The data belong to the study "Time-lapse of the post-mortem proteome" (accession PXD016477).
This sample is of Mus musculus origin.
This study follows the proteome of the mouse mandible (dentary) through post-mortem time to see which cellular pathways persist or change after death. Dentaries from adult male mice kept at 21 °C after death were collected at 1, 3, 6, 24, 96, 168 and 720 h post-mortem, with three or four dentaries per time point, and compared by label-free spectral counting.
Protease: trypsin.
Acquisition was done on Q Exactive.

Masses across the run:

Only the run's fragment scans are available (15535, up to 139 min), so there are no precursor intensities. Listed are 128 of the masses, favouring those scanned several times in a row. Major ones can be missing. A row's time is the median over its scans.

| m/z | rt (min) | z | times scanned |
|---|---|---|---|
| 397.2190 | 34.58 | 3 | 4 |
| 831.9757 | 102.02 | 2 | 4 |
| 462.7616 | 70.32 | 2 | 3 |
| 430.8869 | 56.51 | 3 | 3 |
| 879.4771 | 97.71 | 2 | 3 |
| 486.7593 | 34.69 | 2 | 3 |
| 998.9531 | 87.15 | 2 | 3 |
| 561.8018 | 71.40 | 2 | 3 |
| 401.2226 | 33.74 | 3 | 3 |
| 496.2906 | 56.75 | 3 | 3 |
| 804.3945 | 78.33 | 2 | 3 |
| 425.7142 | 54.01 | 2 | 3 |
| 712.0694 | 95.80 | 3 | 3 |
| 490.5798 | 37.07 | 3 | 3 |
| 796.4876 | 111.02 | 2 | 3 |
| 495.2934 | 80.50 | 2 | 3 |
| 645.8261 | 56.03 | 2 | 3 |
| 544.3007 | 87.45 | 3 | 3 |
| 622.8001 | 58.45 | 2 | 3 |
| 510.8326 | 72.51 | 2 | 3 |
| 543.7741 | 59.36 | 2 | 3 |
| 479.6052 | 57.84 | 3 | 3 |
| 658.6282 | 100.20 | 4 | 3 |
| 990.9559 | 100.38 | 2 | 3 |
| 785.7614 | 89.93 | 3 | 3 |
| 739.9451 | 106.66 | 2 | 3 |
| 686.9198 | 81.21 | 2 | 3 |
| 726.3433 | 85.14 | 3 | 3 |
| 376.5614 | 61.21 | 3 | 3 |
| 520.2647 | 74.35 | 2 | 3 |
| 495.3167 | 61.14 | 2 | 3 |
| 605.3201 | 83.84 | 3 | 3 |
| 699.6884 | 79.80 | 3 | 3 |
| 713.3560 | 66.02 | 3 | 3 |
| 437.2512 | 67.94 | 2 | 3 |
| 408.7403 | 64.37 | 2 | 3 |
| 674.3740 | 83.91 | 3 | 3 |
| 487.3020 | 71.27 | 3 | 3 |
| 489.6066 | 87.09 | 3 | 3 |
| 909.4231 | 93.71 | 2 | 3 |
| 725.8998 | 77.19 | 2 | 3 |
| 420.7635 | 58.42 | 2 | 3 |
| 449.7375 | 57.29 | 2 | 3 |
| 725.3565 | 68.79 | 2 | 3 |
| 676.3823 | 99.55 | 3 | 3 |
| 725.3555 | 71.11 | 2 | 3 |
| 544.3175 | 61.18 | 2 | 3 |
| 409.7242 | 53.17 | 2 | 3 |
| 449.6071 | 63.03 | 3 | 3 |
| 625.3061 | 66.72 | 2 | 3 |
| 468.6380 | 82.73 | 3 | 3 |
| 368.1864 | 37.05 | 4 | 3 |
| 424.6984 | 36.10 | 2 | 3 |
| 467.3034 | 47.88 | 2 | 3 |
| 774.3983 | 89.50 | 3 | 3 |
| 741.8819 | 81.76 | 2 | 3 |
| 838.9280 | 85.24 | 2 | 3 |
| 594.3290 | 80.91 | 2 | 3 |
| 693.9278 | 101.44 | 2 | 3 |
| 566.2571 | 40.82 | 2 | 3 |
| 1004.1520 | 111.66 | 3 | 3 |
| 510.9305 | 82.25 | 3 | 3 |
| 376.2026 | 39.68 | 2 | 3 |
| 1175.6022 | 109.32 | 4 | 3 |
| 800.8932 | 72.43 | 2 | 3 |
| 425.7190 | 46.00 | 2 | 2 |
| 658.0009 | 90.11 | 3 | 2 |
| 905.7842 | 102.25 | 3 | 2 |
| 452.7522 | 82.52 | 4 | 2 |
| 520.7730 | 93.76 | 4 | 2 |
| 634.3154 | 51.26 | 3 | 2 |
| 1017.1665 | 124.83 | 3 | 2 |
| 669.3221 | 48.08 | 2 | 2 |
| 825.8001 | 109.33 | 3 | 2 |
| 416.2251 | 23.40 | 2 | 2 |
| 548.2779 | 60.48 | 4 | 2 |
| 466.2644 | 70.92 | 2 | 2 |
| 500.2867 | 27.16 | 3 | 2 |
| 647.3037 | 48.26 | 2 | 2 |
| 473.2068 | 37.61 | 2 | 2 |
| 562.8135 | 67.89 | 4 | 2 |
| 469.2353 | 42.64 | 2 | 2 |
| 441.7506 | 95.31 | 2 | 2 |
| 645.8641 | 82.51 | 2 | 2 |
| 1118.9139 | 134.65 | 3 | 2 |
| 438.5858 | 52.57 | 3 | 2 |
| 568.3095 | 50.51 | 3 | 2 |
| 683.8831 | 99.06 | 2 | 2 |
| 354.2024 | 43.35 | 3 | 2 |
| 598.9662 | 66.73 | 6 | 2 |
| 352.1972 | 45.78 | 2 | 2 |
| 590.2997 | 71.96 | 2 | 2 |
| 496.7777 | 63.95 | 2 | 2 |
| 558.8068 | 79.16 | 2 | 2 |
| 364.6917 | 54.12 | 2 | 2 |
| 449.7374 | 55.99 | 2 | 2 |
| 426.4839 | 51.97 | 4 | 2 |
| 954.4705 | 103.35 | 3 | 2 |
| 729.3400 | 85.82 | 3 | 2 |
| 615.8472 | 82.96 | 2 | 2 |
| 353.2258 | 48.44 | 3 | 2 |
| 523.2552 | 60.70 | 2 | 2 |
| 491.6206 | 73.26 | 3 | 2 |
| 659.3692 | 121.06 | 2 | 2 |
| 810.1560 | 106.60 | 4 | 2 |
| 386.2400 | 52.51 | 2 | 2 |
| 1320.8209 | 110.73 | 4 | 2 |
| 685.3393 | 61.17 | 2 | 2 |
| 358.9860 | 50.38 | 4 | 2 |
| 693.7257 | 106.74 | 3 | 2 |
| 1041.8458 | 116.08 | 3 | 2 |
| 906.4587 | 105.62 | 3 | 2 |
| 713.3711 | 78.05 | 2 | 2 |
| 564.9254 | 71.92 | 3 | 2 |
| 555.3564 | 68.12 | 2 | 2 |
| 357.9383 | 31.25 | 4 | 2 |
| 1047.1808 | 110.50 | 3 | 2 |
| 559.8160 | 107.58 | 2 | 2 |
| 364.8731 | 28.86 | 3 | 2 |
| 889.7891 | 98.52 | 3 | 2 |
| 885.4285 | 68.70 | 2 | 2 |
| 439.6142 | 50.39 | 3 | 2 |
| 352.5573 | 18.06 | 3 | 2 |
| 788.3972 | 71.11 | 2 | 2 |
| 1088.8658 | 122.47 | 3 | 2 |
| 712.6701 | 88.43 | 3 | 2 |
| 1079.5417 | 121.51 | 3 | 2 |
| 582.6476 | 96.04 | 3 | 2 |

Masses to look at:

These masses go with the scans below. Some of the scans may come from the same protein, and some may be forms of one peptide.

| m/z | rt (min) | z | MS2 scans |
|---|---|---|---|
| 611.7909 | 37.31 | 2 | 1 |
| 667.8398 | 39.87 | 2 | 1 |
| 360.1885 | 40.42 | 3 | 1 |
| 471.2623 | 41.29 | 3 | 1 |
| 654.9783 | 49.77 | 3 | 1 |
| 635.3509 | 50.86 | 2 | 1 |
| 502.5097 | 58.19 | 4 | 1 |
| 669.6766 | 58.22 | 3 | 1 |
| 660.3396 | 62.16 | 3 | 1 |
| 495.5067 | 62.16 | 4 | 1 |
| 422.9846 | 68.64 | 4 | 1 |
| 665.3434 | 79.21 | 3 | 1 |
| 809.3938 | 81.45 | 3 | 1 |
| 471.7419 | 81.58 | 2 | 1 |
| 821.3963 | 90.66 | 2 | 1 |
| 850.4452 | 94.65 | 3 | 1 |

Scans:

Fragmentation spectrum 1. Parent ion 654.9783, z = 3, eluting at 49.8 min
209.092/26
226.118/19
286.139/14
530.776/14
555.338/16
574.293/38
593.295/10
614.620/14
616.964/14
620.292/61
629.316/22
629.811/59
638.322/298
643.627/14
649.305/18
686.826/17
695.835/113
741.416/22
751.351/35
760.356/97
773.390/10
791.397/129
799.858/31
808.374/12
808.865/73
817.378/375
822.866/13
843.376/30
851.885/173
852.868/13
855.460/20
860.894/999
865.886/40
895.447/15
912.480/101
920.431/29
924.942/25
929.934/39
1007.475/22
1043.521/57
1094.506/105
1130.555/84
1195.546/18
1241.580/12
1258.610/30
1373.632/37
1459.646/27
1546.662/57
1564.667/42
Matched peaks:
530.776 → y8²⁺
574.293 → y9²⁺
638.322 → y10²⁺
695.835 → y11²⁺
760.356 → y12²⁺
817.378 → y13²⁺
860.894 → y14²⁺
924.942 → y15²⁺
616.964 → y15³⁺
555.338 → y4-NH3
741.416 → y5-NH3
855.460 → y6-NH3
912.480 → y7-NH3
1043.521 → y8-NH3
1130.555 → y9-NH3
1258.610 → y10-NH3
629.316 → y10-H2O²⁺
629.811 → y10-NH3²⁺
1373.632 → y11-NH3
686.826 → y11-H2O²⁺
751.351 → y12-H2O²⁺
808.374 → y13-H2O²⁺
808.865 → y13-NH3²⁺
851.885 → y14-H2O²⁺
226.118 → b2-NH3
649.305 → parent-NH3³⁺
Proposed peptides:
  NKSNEDQSMGNWQIRR (99%)

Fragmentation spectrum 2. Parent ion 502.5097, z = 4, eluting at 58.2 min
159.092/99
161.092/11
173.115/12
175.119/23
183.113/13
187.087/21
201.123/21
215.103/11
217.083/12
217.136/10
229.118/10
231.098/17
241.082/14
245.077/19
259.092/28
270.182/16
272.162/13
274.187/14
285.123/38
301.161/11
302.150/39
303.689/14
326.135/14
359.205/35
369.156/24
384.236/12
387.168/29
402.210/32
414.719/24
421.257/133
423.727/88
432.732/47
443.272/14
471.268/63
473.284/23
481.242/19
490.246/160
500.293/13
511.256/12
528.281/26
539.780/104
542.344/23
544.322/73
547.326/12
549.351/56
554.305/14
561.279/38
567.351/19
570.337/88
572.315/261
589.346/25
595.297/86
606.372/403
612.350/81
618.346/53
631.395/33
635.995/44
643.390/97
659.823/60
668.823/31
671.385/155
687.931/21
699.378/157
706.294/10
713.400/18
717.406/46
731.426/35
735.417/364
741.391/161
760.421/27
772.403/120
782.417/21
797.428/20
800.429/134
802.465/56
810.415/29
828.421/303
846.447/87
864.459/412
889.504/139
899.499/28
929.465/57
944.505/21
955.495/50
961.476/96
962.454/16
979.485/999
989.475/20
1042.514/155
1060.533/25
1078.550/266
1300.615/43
Matched peaks:
175.119 → y1
274.187 → y2
421.257 → y3
549.351 → y4
606.372 → y5
303.689 → y5²⁺
735.417 → y6
864.459 → y7
432.732 → y7²⁺
979.485 → y8
490.246 → y8²⁺
1078.550 → y9
539.780 → y9²⁺
668.823 → y11²⁺
635.995 → y17³⁺
402.210 → b4
572.315 → b6
671.385 → b7
800.429 → b8
929.465 → b9
589.346 → y5-NH3
717.406 → y6-H2O
359.205 → y6-H2O²⁺
846.447 → y7-H2O
423.727 → y7-H2O²⁺
961.476 → y8-H2O
962.454 → y8-NH3
481.242 → y8-H2O²⁺
1060.533 → y9-H2O
595.297 → y10-H2O²⁺
659.823 → y11-H2O²⁺
554.305 → b6-H2O
782.417 → b8-H2O
161.092 → a2
544.322 → a6
643.390 → a7
201.123 → int VE-CO
215.103 → int VD
217.083 → int DE-CO
229.118 → int VE
231.098 → int EE-CO
241.082 → int EE-H2O
245.077 → int DE
259.092 → int EE
270.182 → int VAV
301.161 → int SGR
384.236 → int GRVA
Proposed peptides:
  TSGRVAVEEVDEEGKFVR (99%)

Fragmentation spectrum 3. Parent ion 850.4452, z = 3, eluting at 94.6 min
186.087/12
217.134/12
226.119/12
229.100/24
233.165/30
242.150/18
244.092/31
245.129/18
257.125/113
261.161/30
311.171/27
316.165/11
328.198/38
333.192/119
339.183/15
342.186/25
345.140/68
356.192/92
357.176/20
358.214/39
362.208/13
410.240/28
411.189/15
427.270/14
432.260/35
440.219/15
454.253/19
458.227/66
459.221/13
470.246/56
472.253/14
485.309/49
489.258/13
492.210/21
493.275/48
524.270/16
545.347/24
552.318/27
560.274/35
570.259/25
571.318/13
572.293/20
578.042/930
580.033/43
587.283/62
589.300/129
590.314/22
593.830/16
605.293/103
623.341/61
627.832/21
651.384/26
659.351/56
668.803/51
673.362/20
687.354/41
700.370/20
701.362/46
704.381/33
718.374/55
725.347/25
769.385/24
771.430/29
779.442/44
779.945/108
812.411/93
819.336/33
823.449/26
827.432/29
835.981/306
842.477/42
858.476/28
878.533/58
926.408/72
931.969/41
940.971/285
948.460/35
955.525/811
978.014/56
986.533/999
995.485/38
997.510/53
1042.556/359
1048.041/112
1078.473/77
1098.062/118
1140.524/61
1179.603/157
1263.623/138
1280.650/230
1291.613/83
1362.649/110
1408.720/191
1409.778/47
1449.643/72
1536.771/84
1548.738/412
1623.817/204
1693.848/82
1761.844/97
Matched peaks:
333.192 → y2
432.260 → y3
545.347 → y4
858.476 → y7
955.525 → y8
1042.556 → y9
1179.603 → y10
590.314 → y10²⁺
1280.650 → y11
1408.720 → y13
1536.771 → y15
1623.817 → y16
812.411 → y16²⁺
940.971 → y18²⁺
997.510 → y19²⁺
1048.041 → y20²⁺
257.125 → b3
356.192 → b4
316.165 → y2-NH3
1263.623 → y11-NH3
931.969 → y18-H2O²⁺
651.384 → b7-H2O
328.198 → a4
186.087 → int GAG
411.189 → int PPTD
472.253 → int TIWA
524.270 → int PPTDL
623.341 → int PPTDLV
Proposed peptides:
  AGQVVTIWASGAGATHSPPTDLVWK (99%)

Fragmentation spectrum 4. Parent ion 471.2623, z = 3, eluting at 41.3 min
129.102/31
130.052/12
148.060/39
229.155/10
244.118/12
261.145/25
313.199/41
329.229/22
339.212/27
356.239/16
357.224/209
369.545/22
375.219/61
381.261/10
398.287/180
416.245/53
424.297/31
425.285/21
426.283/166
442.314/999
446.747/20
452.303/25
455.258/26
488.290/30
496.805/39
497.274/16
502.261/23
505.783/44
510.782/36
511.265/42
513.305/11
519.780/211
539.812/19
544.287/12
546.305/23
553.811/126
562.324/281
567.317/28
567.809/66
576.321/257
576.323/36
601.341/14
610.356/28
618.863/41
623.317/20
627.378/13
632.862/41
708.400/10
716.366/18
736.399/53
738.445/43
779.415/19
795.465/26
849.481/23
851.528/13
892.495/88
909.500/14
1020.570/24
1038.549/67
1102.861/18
Matched peaks:
148.060 → y1
261.145 → y2
416.245 → b3
738.445 → b6
795.465 → b7
909.500 → b8
455.258 → b8²⁺
1038.549 → b9
519.780 → b9²⁺
576.321 → b10²⁺
632.862 → b11²⁺
130.052 → y1-H2O
446.747 → b8-NH3²⁺
511.265 → b9-NH3²⁺
567.317 → b10-H2O²⁺
567.809 → b10-NH3²⁺
623.317 → int PPKGNE
Proposed peptides:
  MKRPPKGNEILE (99%)

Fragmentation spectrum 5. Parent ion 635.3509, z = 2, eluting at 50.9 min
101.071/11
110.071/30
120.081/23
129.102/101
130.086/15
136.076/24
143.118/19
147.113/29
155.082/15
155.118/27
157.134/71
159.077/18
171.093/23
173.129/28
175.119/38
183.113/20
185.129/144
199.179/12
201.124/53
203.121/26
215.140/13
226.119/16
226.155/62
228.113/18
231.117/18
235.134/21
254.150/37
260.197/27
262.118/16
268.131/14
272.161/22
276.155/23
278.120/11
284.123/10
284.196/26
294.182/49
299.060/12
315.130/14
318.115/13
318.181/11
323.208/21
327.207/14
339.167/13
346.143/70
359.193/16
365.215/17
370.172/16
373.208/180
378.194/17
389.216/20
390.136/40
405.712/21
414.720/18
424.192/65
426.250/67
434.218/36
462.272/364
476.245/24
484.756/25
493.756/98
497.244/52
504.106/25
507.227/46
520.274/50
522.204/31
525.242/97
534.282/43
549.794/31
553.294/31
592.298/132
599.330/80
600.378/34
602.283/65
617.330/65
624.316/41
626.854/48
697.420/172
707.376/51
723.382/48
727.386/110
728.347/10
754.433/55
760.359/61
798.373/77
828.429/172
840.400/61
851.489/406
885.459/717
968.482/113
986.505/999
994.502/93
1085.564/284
Matched peaks:
147.113 → y1
294.182 → y2
365.215 → y3
462.272 → y4
599.330 → y5
727.386 → y7
828.429 → y8
414.720 → y8²⁺
885.459 → y9
986.505 → y10
493.756 → y10²⁺
1085.564 → y11
185.129 → b2
284.196 → b3
129.102 → y1-H2O
130.086 → y1-NH3
405.712 → y8-H2O²⁺
968.482 → y10-H2O
484.756 → y10-H2O²⁺
534.282 → y11-H2O²⁺
553.294 → b12-H2O²⁺
157.134 → a2
159.077 → int TG
173.129 → int VT-CO
183.113 → int VT-H2O
201.124 → int VT
254.150 → int AVT-H2O
272.161 → int AVT
359.193 → int VTGT
110.071 → imm. H
120.081 → imm. F
Proposed peptides:
  IAVTGTGAHPAFK (99%)

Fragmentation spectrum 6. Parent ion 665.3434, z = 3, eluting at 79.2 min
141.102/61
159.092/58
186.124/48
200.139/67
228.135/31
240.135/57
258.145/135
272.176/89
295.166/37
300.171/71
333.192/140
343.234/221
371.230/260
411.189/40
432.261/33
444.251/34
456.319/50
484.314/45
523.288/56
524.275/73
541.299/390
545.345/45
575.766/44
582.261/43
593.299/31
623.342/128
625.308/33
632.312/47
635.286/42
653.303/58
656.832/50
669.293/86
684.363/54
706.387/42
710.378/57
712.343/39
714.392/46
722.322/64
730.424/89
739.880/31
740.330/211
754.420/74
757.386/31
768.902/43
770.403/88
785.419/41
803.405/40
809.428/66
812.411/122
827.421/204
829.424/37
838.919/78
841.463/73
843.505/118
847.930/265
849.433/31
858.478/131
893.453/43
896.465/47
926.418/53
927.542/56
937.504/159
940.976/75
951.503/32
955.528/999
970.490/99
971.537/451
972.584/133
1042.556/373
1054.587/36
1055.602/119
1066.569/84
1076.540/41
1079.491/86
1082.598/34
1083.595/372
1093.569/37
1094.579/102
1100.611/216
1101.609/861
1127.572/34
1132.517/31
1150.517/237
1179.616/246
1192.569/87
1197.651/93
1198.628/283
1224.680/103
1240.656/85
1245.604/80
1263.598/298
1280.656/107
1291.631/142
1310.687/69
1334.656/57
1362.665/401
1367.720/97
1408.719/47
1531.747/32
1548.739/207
Against scan 3, the neutral mass is about 555.31 Da lighter. Shared peaks include that scan's y7, y8, y9, y10, y11, y13, y16²⁺ and y18²⁺.
Matched peaks:
333.192 → y2
432.261 → y3
545.345 → y4
858.478 → y7
955.528 → y8
1042.556 → y9
1179.616 → y10
1280.656 → y11
1408.719 → y13
768.902 → y15²⁺
812.411 → y16²⁺
847.930 → y17²⁺
940.976 → y18²⁺
300.171 → b2
1334.656 → b14
803.405 → y16-H2O²⁺
838.919 → y17-H2O²⁺
625.308 → b7-H2O
272.176 → a2
411.189 → int PPTD
524.275 → int PPTDL
623.342 → int PPTDLV
159.092 → imm. W
Proposed peptides:
  IWASGAGATHSPPTDLVWK (99%)

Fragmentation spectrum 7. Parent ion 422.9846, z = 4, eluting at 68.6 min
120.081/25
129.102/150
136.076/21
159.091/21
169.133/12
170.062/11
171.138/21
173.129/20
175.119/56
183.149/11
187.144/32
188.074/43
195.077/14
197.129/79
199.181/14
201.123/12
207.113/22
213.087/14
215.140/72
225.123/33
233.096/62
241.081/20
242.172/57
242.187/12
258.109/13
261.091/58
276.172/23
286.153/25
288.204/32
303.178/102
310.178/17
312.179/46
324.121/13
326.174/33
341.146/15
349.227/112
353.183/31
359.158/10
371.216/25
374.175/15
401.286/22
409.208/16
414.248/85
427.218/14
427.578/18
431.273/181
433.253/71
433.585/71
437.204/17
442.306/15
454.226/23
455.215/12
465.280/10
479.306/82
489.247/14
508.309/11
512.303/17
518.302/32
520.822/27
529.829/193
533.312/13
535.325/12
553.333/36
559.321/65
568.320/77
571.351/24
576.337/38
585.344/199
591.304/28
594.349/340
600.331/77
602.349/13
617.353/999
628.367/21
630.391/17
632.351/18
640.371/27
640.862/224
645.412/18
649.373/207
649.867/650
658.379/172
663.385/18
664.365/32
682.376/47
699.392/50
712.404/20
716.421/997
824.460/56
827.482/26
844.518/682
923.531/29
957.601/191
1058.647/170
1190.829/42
Matched peaks:
175.119 → y1
303.178 → y2
431.273 → y3
617.353 → y4
716.421 → y5
844.518 → y6
957.601 → y7
479.306 → y7²⁺
1058.647 → y8
529.829 → y8²⁺
594.349 → y9²⁺
658.379 → y10²⁺
261.091 → b2
374.175 → b3
286.153 → y2-NH3
414.248 → y3-NH3
600.331 → y4-NH3
699.392 → y5-NH3
827.482 → y6-NH3
520.822 → y8-H2O²⁺
585.344 → y9-H2O²⁺
649.373 → y10-H2O²⁺
649.867 → y10-NH3²⁺
233.096 → a2
187.144 → int TI-CO
197.129 → int TI-H2O
215.140 → int TI
242.187 → int IK
258.109 → int QE
341.146 → int QET-H2O
359.158 → int QET
442.306 → int TIKV
159.091 → imm. W
Proposed peptides:
  MELQETIKVWKQR (99%)

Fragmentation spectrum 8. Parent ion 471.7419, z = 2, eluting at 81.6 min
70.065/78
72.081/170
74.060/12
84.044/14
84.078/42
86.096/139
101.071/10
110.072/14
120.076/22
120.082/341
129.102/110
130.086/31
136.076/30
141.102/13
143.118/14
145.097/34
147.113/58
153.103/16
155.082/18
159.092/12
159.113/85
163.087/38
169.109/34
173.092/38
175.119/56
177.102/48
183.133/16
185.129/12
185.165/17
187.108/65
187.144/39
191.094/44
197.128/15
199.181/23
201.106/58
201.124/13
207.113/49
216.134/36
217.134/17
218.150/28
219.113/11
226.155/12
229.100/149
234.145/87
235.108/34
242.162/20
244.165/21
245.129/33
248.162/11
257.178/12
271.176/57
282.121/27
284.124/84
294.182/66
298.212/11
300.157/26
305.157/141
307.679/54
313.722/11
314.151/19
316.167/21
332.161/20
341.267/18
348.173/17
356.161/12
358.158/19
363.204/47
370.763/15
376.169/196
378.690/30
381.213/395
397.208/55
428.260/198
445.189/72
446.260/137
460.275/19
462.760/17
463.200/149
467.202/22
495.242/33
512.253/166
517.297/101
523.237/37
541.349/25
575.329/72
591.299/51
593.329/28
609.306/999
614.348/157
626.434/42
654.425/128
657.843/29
Matched peaks:
147.113 → y1
234.145 → y2
381.213 → y3
512.253 → y4
609.306 → y5
305.157 → y5²⁺
378.690 → y6²⁺
187.108 → b2
129.102 → y1-H2O
130.086 → y1-NH3
216.134 → y2-H2O
363.204 → y3-H2O
591.299 → y5-H2O
316.167 → b3-H2O
159.113 → a2
201.106 → int PM-CO
207.113 → int SF-CO
217.134 → int FP-CO
229.100 → int PM
235.108 → int SF
245.129 → int FP
314.151 → int SFP-H2O
332.161 → int SFP
376.169 → int FPM
463.200 → int SFPM
523.237 → int FPMF
70.065 → imm. P
72.081 → imm. V
120.082 → imm. F
Proposed peptides:
  VSFPMFSK (99%)

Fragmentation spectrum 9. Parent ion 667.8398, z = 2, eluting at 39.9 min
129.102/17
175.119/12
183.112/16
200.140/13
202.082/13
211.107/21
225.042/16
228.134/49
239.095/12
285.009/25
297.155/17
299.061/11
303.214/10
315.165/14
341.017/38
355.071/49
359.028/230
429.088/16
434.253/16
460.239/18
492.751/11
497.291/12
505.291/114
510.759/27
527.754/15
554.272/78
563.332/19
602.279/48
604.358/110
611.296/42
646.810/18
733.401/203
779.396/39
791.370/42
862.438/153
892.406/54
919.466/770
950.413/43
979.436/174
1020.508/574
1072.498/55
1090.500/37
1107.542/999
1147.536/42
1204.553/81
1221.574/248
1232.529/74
Matched peaks:
303.214 → y2
434.253 → y3
505.291 → y4
604.358 → y5
733.401 → y6
862.438 → y7
919.466 → y8
460.239 → y8²⁺
1020.508 → y9
510.759 → y9²⁺
1107.542 → y10
554.272 → y10²⁺
1221.574 → y11
611.296 → y11²⁺
228.134 → b2
315.165 → b3
602.279 → b6
129.102 → y1-H2O
1204.553 → y11-NH3
211.107 → b2-NH3
297.155 → b3-H2O
200.140 → a2
202.082 → int NS
Proposed peptides:
  INSTGEEVAMRK (99%)

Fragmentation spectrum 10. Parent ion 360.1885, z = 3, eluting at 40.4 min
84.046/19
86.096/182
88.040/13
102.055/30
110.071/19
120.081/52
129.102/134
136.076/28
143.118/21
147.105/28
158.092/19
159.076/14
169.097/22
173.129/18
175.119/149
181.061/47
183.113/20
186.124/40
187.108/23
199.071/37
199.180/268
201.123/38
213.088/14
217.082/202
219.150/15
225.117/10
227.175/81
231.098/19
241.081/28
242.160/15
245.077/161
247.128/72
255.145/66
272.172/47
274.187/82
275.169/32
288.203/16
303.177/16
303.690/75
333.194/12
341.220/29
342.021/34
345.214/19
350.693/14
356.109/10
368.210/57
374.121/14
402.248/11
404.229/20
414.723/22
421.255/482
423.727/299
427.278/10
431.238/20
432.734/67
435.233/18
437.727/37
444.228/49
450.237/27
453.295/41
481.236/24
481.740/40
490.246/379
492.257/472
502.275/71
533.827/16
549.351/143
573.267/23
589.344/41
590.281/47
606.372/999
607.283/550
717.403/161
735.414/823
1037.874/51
Compared with scan 2, the neutral mass is about 928.47 Da lighter. The peaks in common include that scan's y2, y3, y4, y5, y5²⁺, y6, y7²⁺ and y8²⁺.
Matched peaks:
175.119 → y1
274.187 → y2
421.255 → y3
549.351 → y4
606.372 → y5
303.690 → y5²⁺
735.414 → y6
368.210 → y6²⁺
432.734 → y7²⁺
490.246 → y8²⁺
158.092 → y1-NH3
404.229 → y3-NH3
589.344 → y5-NH3
717.403 → y6-H2O
423.727 → y7-H2O²⁺
481.236 → y8-H2O²⁺
187.108 → a2
186.124 → int GK
217.082 → int DE-CO
245.077 → int DE
333.194 → int GKF
356.109 → int DEE-H2O
374.121 → int DEE
88.040 → imm. D
102.055 → imm. E
120.081 → imm. F
Proposed peptides:
  VDEEGKFVR (99%)

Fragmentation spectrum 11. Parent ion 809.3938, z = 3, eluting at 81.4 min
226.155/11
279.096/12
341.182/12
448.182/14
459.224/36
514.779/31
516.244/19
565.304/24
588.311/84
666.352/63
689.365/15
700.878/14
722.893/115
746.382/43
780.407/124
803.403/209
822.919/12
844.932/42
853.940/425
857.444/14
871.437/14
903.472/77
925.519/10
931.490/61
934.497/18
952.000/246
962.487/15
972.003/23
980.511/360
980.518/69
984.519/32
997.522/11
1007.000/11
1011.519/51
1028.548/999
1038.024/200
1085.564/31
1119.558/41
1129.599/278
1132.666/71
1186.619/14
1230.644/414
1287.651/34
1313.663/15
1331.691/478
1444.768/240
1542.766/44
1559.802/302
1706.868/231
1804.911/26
Matched peaks:
588.311 → y6
689.365 → y7
746.382 → y8
803.403 → y9
931.490 → y10
1028.548 → y11
514.779 → y11²⁺
1129.599 → y12
565.304 → y12²⁺
1230.644 → y13
1331.691 → y14
666.352 → y14²⁺
1444.768 → y15
722.893 → y15²⁺
1559.802 → y16
780.407 → y16²⁺
1706.868 → y17
853.940 → y17²⁺
903.472 → y18²⁺
952.000 → y19²⁺
980.511 → y20²⁺
1038.024 → y21²⁺
1119.558 → y22²⁺
1011.519 → y11-NH3
1542.766 → y16-NH3
844.932 → y17-H2O²⁺
972.003 → y20-NH3²⁺
226.155 → int PK
279.096 → int YD
459.224 → int PVFD
Proposed peptides:
  GMYDGPVFDLTTTPKGGTPAGSTR (99%)

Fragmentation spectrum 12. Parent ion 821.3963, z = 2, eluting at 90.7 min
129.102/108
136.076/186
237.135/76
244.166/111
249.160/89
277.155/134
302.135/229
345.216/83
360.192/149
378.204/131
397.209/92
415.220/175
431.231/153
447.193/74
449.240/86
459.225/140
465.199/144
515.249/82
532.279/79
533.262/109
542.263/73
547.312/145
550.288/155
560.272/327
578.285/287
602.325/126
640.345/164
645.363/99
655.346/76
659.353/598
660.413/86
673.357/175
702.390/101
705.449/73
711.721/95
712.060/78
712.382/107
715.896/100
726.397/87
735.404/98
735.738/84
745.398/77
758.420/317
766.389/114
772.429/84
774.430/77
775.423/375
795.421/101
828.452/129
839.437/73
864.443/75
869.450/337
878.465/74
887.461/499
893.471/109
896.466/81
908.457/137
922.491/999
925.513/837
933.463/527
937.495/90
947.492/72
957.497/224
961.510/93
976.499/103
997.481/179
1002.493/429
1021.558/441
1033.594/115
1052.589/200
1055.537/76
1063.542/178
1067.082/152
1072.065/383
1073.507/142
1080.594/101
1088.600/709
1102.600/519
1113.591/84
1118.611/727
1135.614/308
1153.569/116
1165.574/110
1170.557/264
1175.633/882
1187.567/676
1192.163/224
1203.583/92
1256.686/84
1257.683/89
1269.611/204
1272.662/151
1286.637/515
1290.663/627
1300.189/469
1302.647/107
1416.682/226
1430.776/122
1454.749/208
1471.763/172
Relative to scan 11, the neutral mass is about 784.38 Da lighter. Moved by the same mass: scan 11's y11 to 244.166 (y2 here), y12 to 345.216 (y3 here), y14 to 547.312 (y5 here), y16 to 775.423 (y7 here), y17 to 922.491 (y8 here).
Matched peaks:
244.166 → y2
345.216 → y3
547.312 → y5
775.423 → y7
922.491 → y8
1021.558 → y9
1118.611 → y10
1175.633 → y11
1290.663 → y12
129.102 → y1-H2O
1272.662 → y12-H2O
459.225 → int PVFD
673.357 → int PVFDLT
136.076 → imm. Y
Proposed peptides:
  GMYDGPVFDLTTTPK (99%)

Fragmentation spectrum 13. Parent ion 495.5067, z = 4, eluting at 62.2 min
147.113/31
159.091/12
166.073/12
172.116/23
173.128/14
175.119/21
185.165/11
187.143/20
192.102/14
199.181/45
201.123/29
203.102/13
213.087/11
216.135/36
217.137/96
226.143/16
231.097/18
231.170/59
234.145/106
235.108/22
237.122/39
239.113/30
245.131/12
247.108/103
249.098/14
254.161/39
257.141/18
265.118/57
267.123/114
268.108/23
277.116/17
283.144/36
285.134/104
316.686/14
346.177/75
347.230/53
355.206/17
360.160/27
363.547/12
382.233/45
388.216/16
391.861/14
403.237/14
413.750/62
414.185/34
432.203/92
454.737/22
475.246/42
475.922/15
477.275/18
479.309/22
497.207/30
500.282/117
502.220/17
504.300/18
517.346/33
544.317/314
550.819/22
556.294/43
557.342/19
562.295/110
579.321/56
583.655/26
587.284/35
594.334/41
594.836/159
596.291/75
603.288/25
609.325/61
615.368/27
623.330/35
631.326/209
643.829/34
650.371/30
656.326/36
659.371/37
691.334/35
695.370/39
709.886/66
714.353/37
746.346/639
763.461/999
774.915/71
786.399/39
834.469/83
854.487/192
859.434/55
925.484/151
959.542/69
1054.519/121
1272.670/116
Matched peaks:
147.113 → y1
234.145 → y2
347.230 → y3
609.325 → y5
834.469 → y7
544.317 → y9²⁺
594.836 → y10²⁺
709.886 → y12²⁺
562.295 → y14³⁺
432.203 → b3
216.135 → y2-H2O
477.275 → y4-NH3
Proposed peptides:
  FFHETETPRPKDFLSK (99%)
Likely also present: MIDMPVER (2+), giving y1 175.119, b2 245.131, b3 360.160, y4 500.282, y5 631.326, y6 746.346, y7 859.434

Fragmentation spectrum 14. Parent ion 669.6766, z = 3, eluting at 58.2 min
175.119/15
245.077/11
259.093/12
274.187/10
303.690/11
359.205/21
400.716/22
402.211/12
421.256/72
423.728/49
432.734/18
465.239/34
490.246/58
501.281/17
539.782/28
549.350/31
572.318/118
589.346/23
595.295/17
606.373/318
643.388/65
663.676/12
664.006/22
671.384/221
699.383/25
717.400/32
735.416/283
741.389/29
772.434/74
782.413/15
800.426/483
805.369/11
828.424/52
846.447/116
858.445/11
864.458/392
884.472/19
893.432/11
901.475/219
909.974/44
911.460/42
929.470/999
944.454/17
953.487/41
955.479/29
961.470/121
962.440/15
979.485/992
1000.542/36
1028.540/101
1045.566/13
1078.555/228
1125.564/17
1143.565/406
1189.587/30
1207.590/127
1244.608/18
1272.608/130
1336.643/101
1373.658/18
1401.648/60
Same neutral mass as scan 2, in a different charge state and at about the same time. The peaks in common include scan 2's y5²⁺, y6, y7, y7²⁺, y8, y8²⁺, y9 and y9²⁺.
Matched peaks:
175.119 → y1
274.187 → y2
421.256 → y3
549.350 → y4
606.373 → y5
303.690 → y5²⁺
735.416 → y6
864.458 → y7
432.734 → y7²⁺
979.485 → y8
490.246 → y8²⁺
1078.555 → y9
539.782 → y9²⁺
1207.590 → y10
1336.643 → y11
909.974 → y16²⁺
953.487 → y17²⁺
402.211 → b4
501.281 → b5
572.318 → b6
671.384 → b7
800.426 → b8
400.716 → b8²⁺
929.470 → b9
465.239 → b9²⁺
1028.540 → b10
1143.565 → b11
1272.608 → b12
1401.648 → b13
589.346 → y5-NH3
717.400 → y6-H2O
359.205 → y6-H2O²⁺
846.447 → y7-H2O
423.728 → y7-H2O²⁺
961.470 → y8-H2O
1189.587 → y10-H2O
595.295 → y10-H2O²⁺
782.413 → b8-H2O
911.460 → b9-H2O
1125.564 → b11-H2O
643.388 → a7
772.434 → a8
901.475 → a9
1000.542 → a10
1244.608 → a12
1373.658 → a13
663.676 → parent-H2O³⁺
664.006 → parent-NH3³⁺
245.077 → int DE
259.093 → int EE
Proposed peptides:
  TSGRVAVEEVDEEGKFVR (99%)

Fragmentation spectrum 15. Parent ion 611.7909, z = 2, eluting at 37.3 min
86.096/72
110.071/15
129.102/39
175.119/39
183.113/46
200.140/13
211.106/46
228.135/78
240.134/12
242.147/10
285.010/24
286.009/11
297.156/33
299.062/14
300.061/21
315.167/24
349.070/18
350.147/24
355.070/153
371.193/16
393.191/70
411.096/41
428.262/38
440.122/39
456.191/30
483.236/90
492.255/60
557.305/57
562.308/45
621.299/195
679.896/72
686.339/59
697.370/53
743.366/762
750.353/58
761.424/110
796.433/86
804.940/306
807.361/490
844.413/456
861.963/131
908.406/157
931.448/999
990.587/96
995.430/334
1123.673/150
Relative to scan 9, the neutral mass is about 112.10 Da lighter. The peaks in common include that scan's b2 and b3. Moved by the same mass: scan 9's y4 to 393.191 (y3 here), y5 to 492.255 (y4 here), y6 to 621.299 (y5 here), y7 to 750.353 (y6 here), y8 to 807.361 (y7 here).
Matched peaks:
175.119 → y1
393.191 → y3
492.255 → y4
621.299 → y5
750.353 → y6
807.361 → y7
908.406 → y8
995.430 → y9
228.135 → b2
315.167 → b3
428.262 → y4-CH4SO
557.305 → y5-CH4SO
686.339 → y6-CH4SO
743.366 → y7-CH4SO
844.413 → y8-CH4SO
931.448 → y9-CH4SO
211.106 → b2-NH3
297.156 → b3-H2O
200.140 → a2
86.096 → imm. L/I
Proposed peptides:
  INSTGEEVAM[+15.9949]R (99%)

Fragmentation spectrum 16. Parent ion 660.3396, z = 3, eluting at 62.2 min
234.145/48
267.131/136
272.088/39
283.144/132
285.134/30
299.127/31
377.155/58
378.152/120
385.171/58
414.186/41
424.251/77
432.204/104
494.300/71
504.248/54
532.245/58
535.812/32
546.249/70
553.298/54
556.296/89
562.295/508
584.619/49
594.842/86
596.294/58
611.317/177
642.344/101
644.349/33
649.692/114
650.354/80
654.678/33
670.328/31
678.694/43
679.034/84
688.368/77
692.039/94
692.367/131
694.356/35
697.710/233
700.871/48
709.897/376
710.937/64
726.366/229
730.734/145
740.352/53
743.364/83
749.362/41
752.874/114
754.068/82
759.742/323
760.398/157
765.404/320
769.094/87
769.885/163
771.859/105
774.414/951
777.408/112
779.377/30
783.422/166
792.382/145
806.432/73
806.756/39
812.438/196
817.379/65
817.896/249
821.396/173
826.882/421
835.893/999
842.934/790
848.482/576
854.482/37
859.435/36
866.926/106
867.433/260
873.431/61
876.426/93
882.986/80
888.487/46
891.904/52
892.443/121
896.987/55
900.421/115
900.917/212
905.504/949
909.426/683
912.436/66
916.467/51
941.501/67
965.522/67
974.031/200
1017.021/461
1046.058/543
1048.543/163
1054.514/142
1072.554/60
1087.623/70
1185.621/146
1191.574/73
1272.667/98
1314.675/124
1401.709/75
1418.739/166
Same neutral mass as scan 13, in a different charge state and at about the same time. Shared peaks include that scan's b3, y2, y10²⁺, y12²⁺ and y14³⁺.
Matched peaks:
234.145 → y2
494.300 → y4
1087.623 → y9
594.842 → y10²⁺
1418.739 → y12
709.897 → y12²⁺
774.414 → y13²⁺
842.934 → y14²⁺
562.295 → y14³⁺
916.467 → y15²⁺
611.317 → y15³⁺
432.204 → b3
743.364 → b12²⁺
873.431 → b14²⁺
535.812 → y9-NH3²⁺
650.354 → y11-H2O²⁺
700.871 → y12-H2O²⁺
765.404 → y13-H2O²⁺
414.186 → b3-H2O
688.368 → int PKDFLS
Proposed peptides:
  FFHETETPRPKDFLSK (99%)

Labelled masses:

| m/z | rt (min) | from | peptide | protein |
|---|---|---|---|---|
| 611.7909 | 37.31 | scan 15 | INSTGEEVAM[+15.9949]R | Lmna |
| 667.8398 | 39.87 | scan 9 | INSTGEEVAMRK | Lmna |
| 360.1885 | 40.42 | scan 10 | VDEEGKFVR | Lmna |
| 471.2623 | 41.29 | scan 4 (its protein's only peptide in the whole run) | MKRPPKGNEILE | Degs1 (rests on one peptide) |
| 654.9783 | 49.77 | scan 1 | NKSNEDQSMGNWQIRR | Lmna |
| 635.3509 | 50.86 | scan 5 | IAVTGTGAHPAFK | Gpx7 |
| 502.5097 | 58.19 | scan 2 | TSGRVAVEEVDEEGKFVR | Lmna |
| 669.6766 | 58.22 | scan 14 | TSGRVAVEEVDEEGKFVR | Lmna |
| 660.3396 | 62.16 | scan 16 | FFHETETPRPKDFLSK | Ndufa6 |
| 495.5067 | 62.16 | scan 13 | FFHETETPRPKDFLSK | Ndufa6 |
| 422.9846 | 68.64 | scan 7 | MELQETIKVWKQR | Ndufa6 |
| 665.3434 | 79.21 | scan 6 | IWASGAGATHSPPTDLVWK | Lmna |
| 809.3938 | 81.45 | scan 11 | GMYDGPVFDLTTTPKGGTPAGSTR | Dpysl3 |
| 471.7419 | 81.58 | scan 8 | VSFPMFSK | Gpx7 |
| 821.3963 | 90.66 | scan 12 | GMYDGPVFDLTTTPK | Dpysl3 |
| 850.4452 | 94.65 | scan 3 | AGQVVTIWASGAGATHSPPTDLVWK | Lmna |

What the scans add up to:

- Scans 1, 2, 3, 6, 9, 10, 14 and 15: 7 peptides of Prelamin-A/C (Lmna, P48678). These scans cover residues 436-453, 456-471, 491-515 and 531-542 of its 665 residues.
- Scans 5 and 8: 2 peptides of Glutathione peroxidase 7 (Gpx7, Q99LJ6). These scans cover residues 109-129 of its 186 residues.
- Scans 7, 13 and 16: 2 peptides of NADH dehydrogenase [ubiquinone] 1 alpha subcomplex subunit 6 (Ndufa6, Q9CQZ5). These scans cover residues 91-103 and 109-124 of its 131 residues.
- Scans 11 and 12: 2 peptides of Dihydropyrimidinase-related protein 3 (Dpysl3, Q62188). These scans cover residues 497-520 of its 570 residues.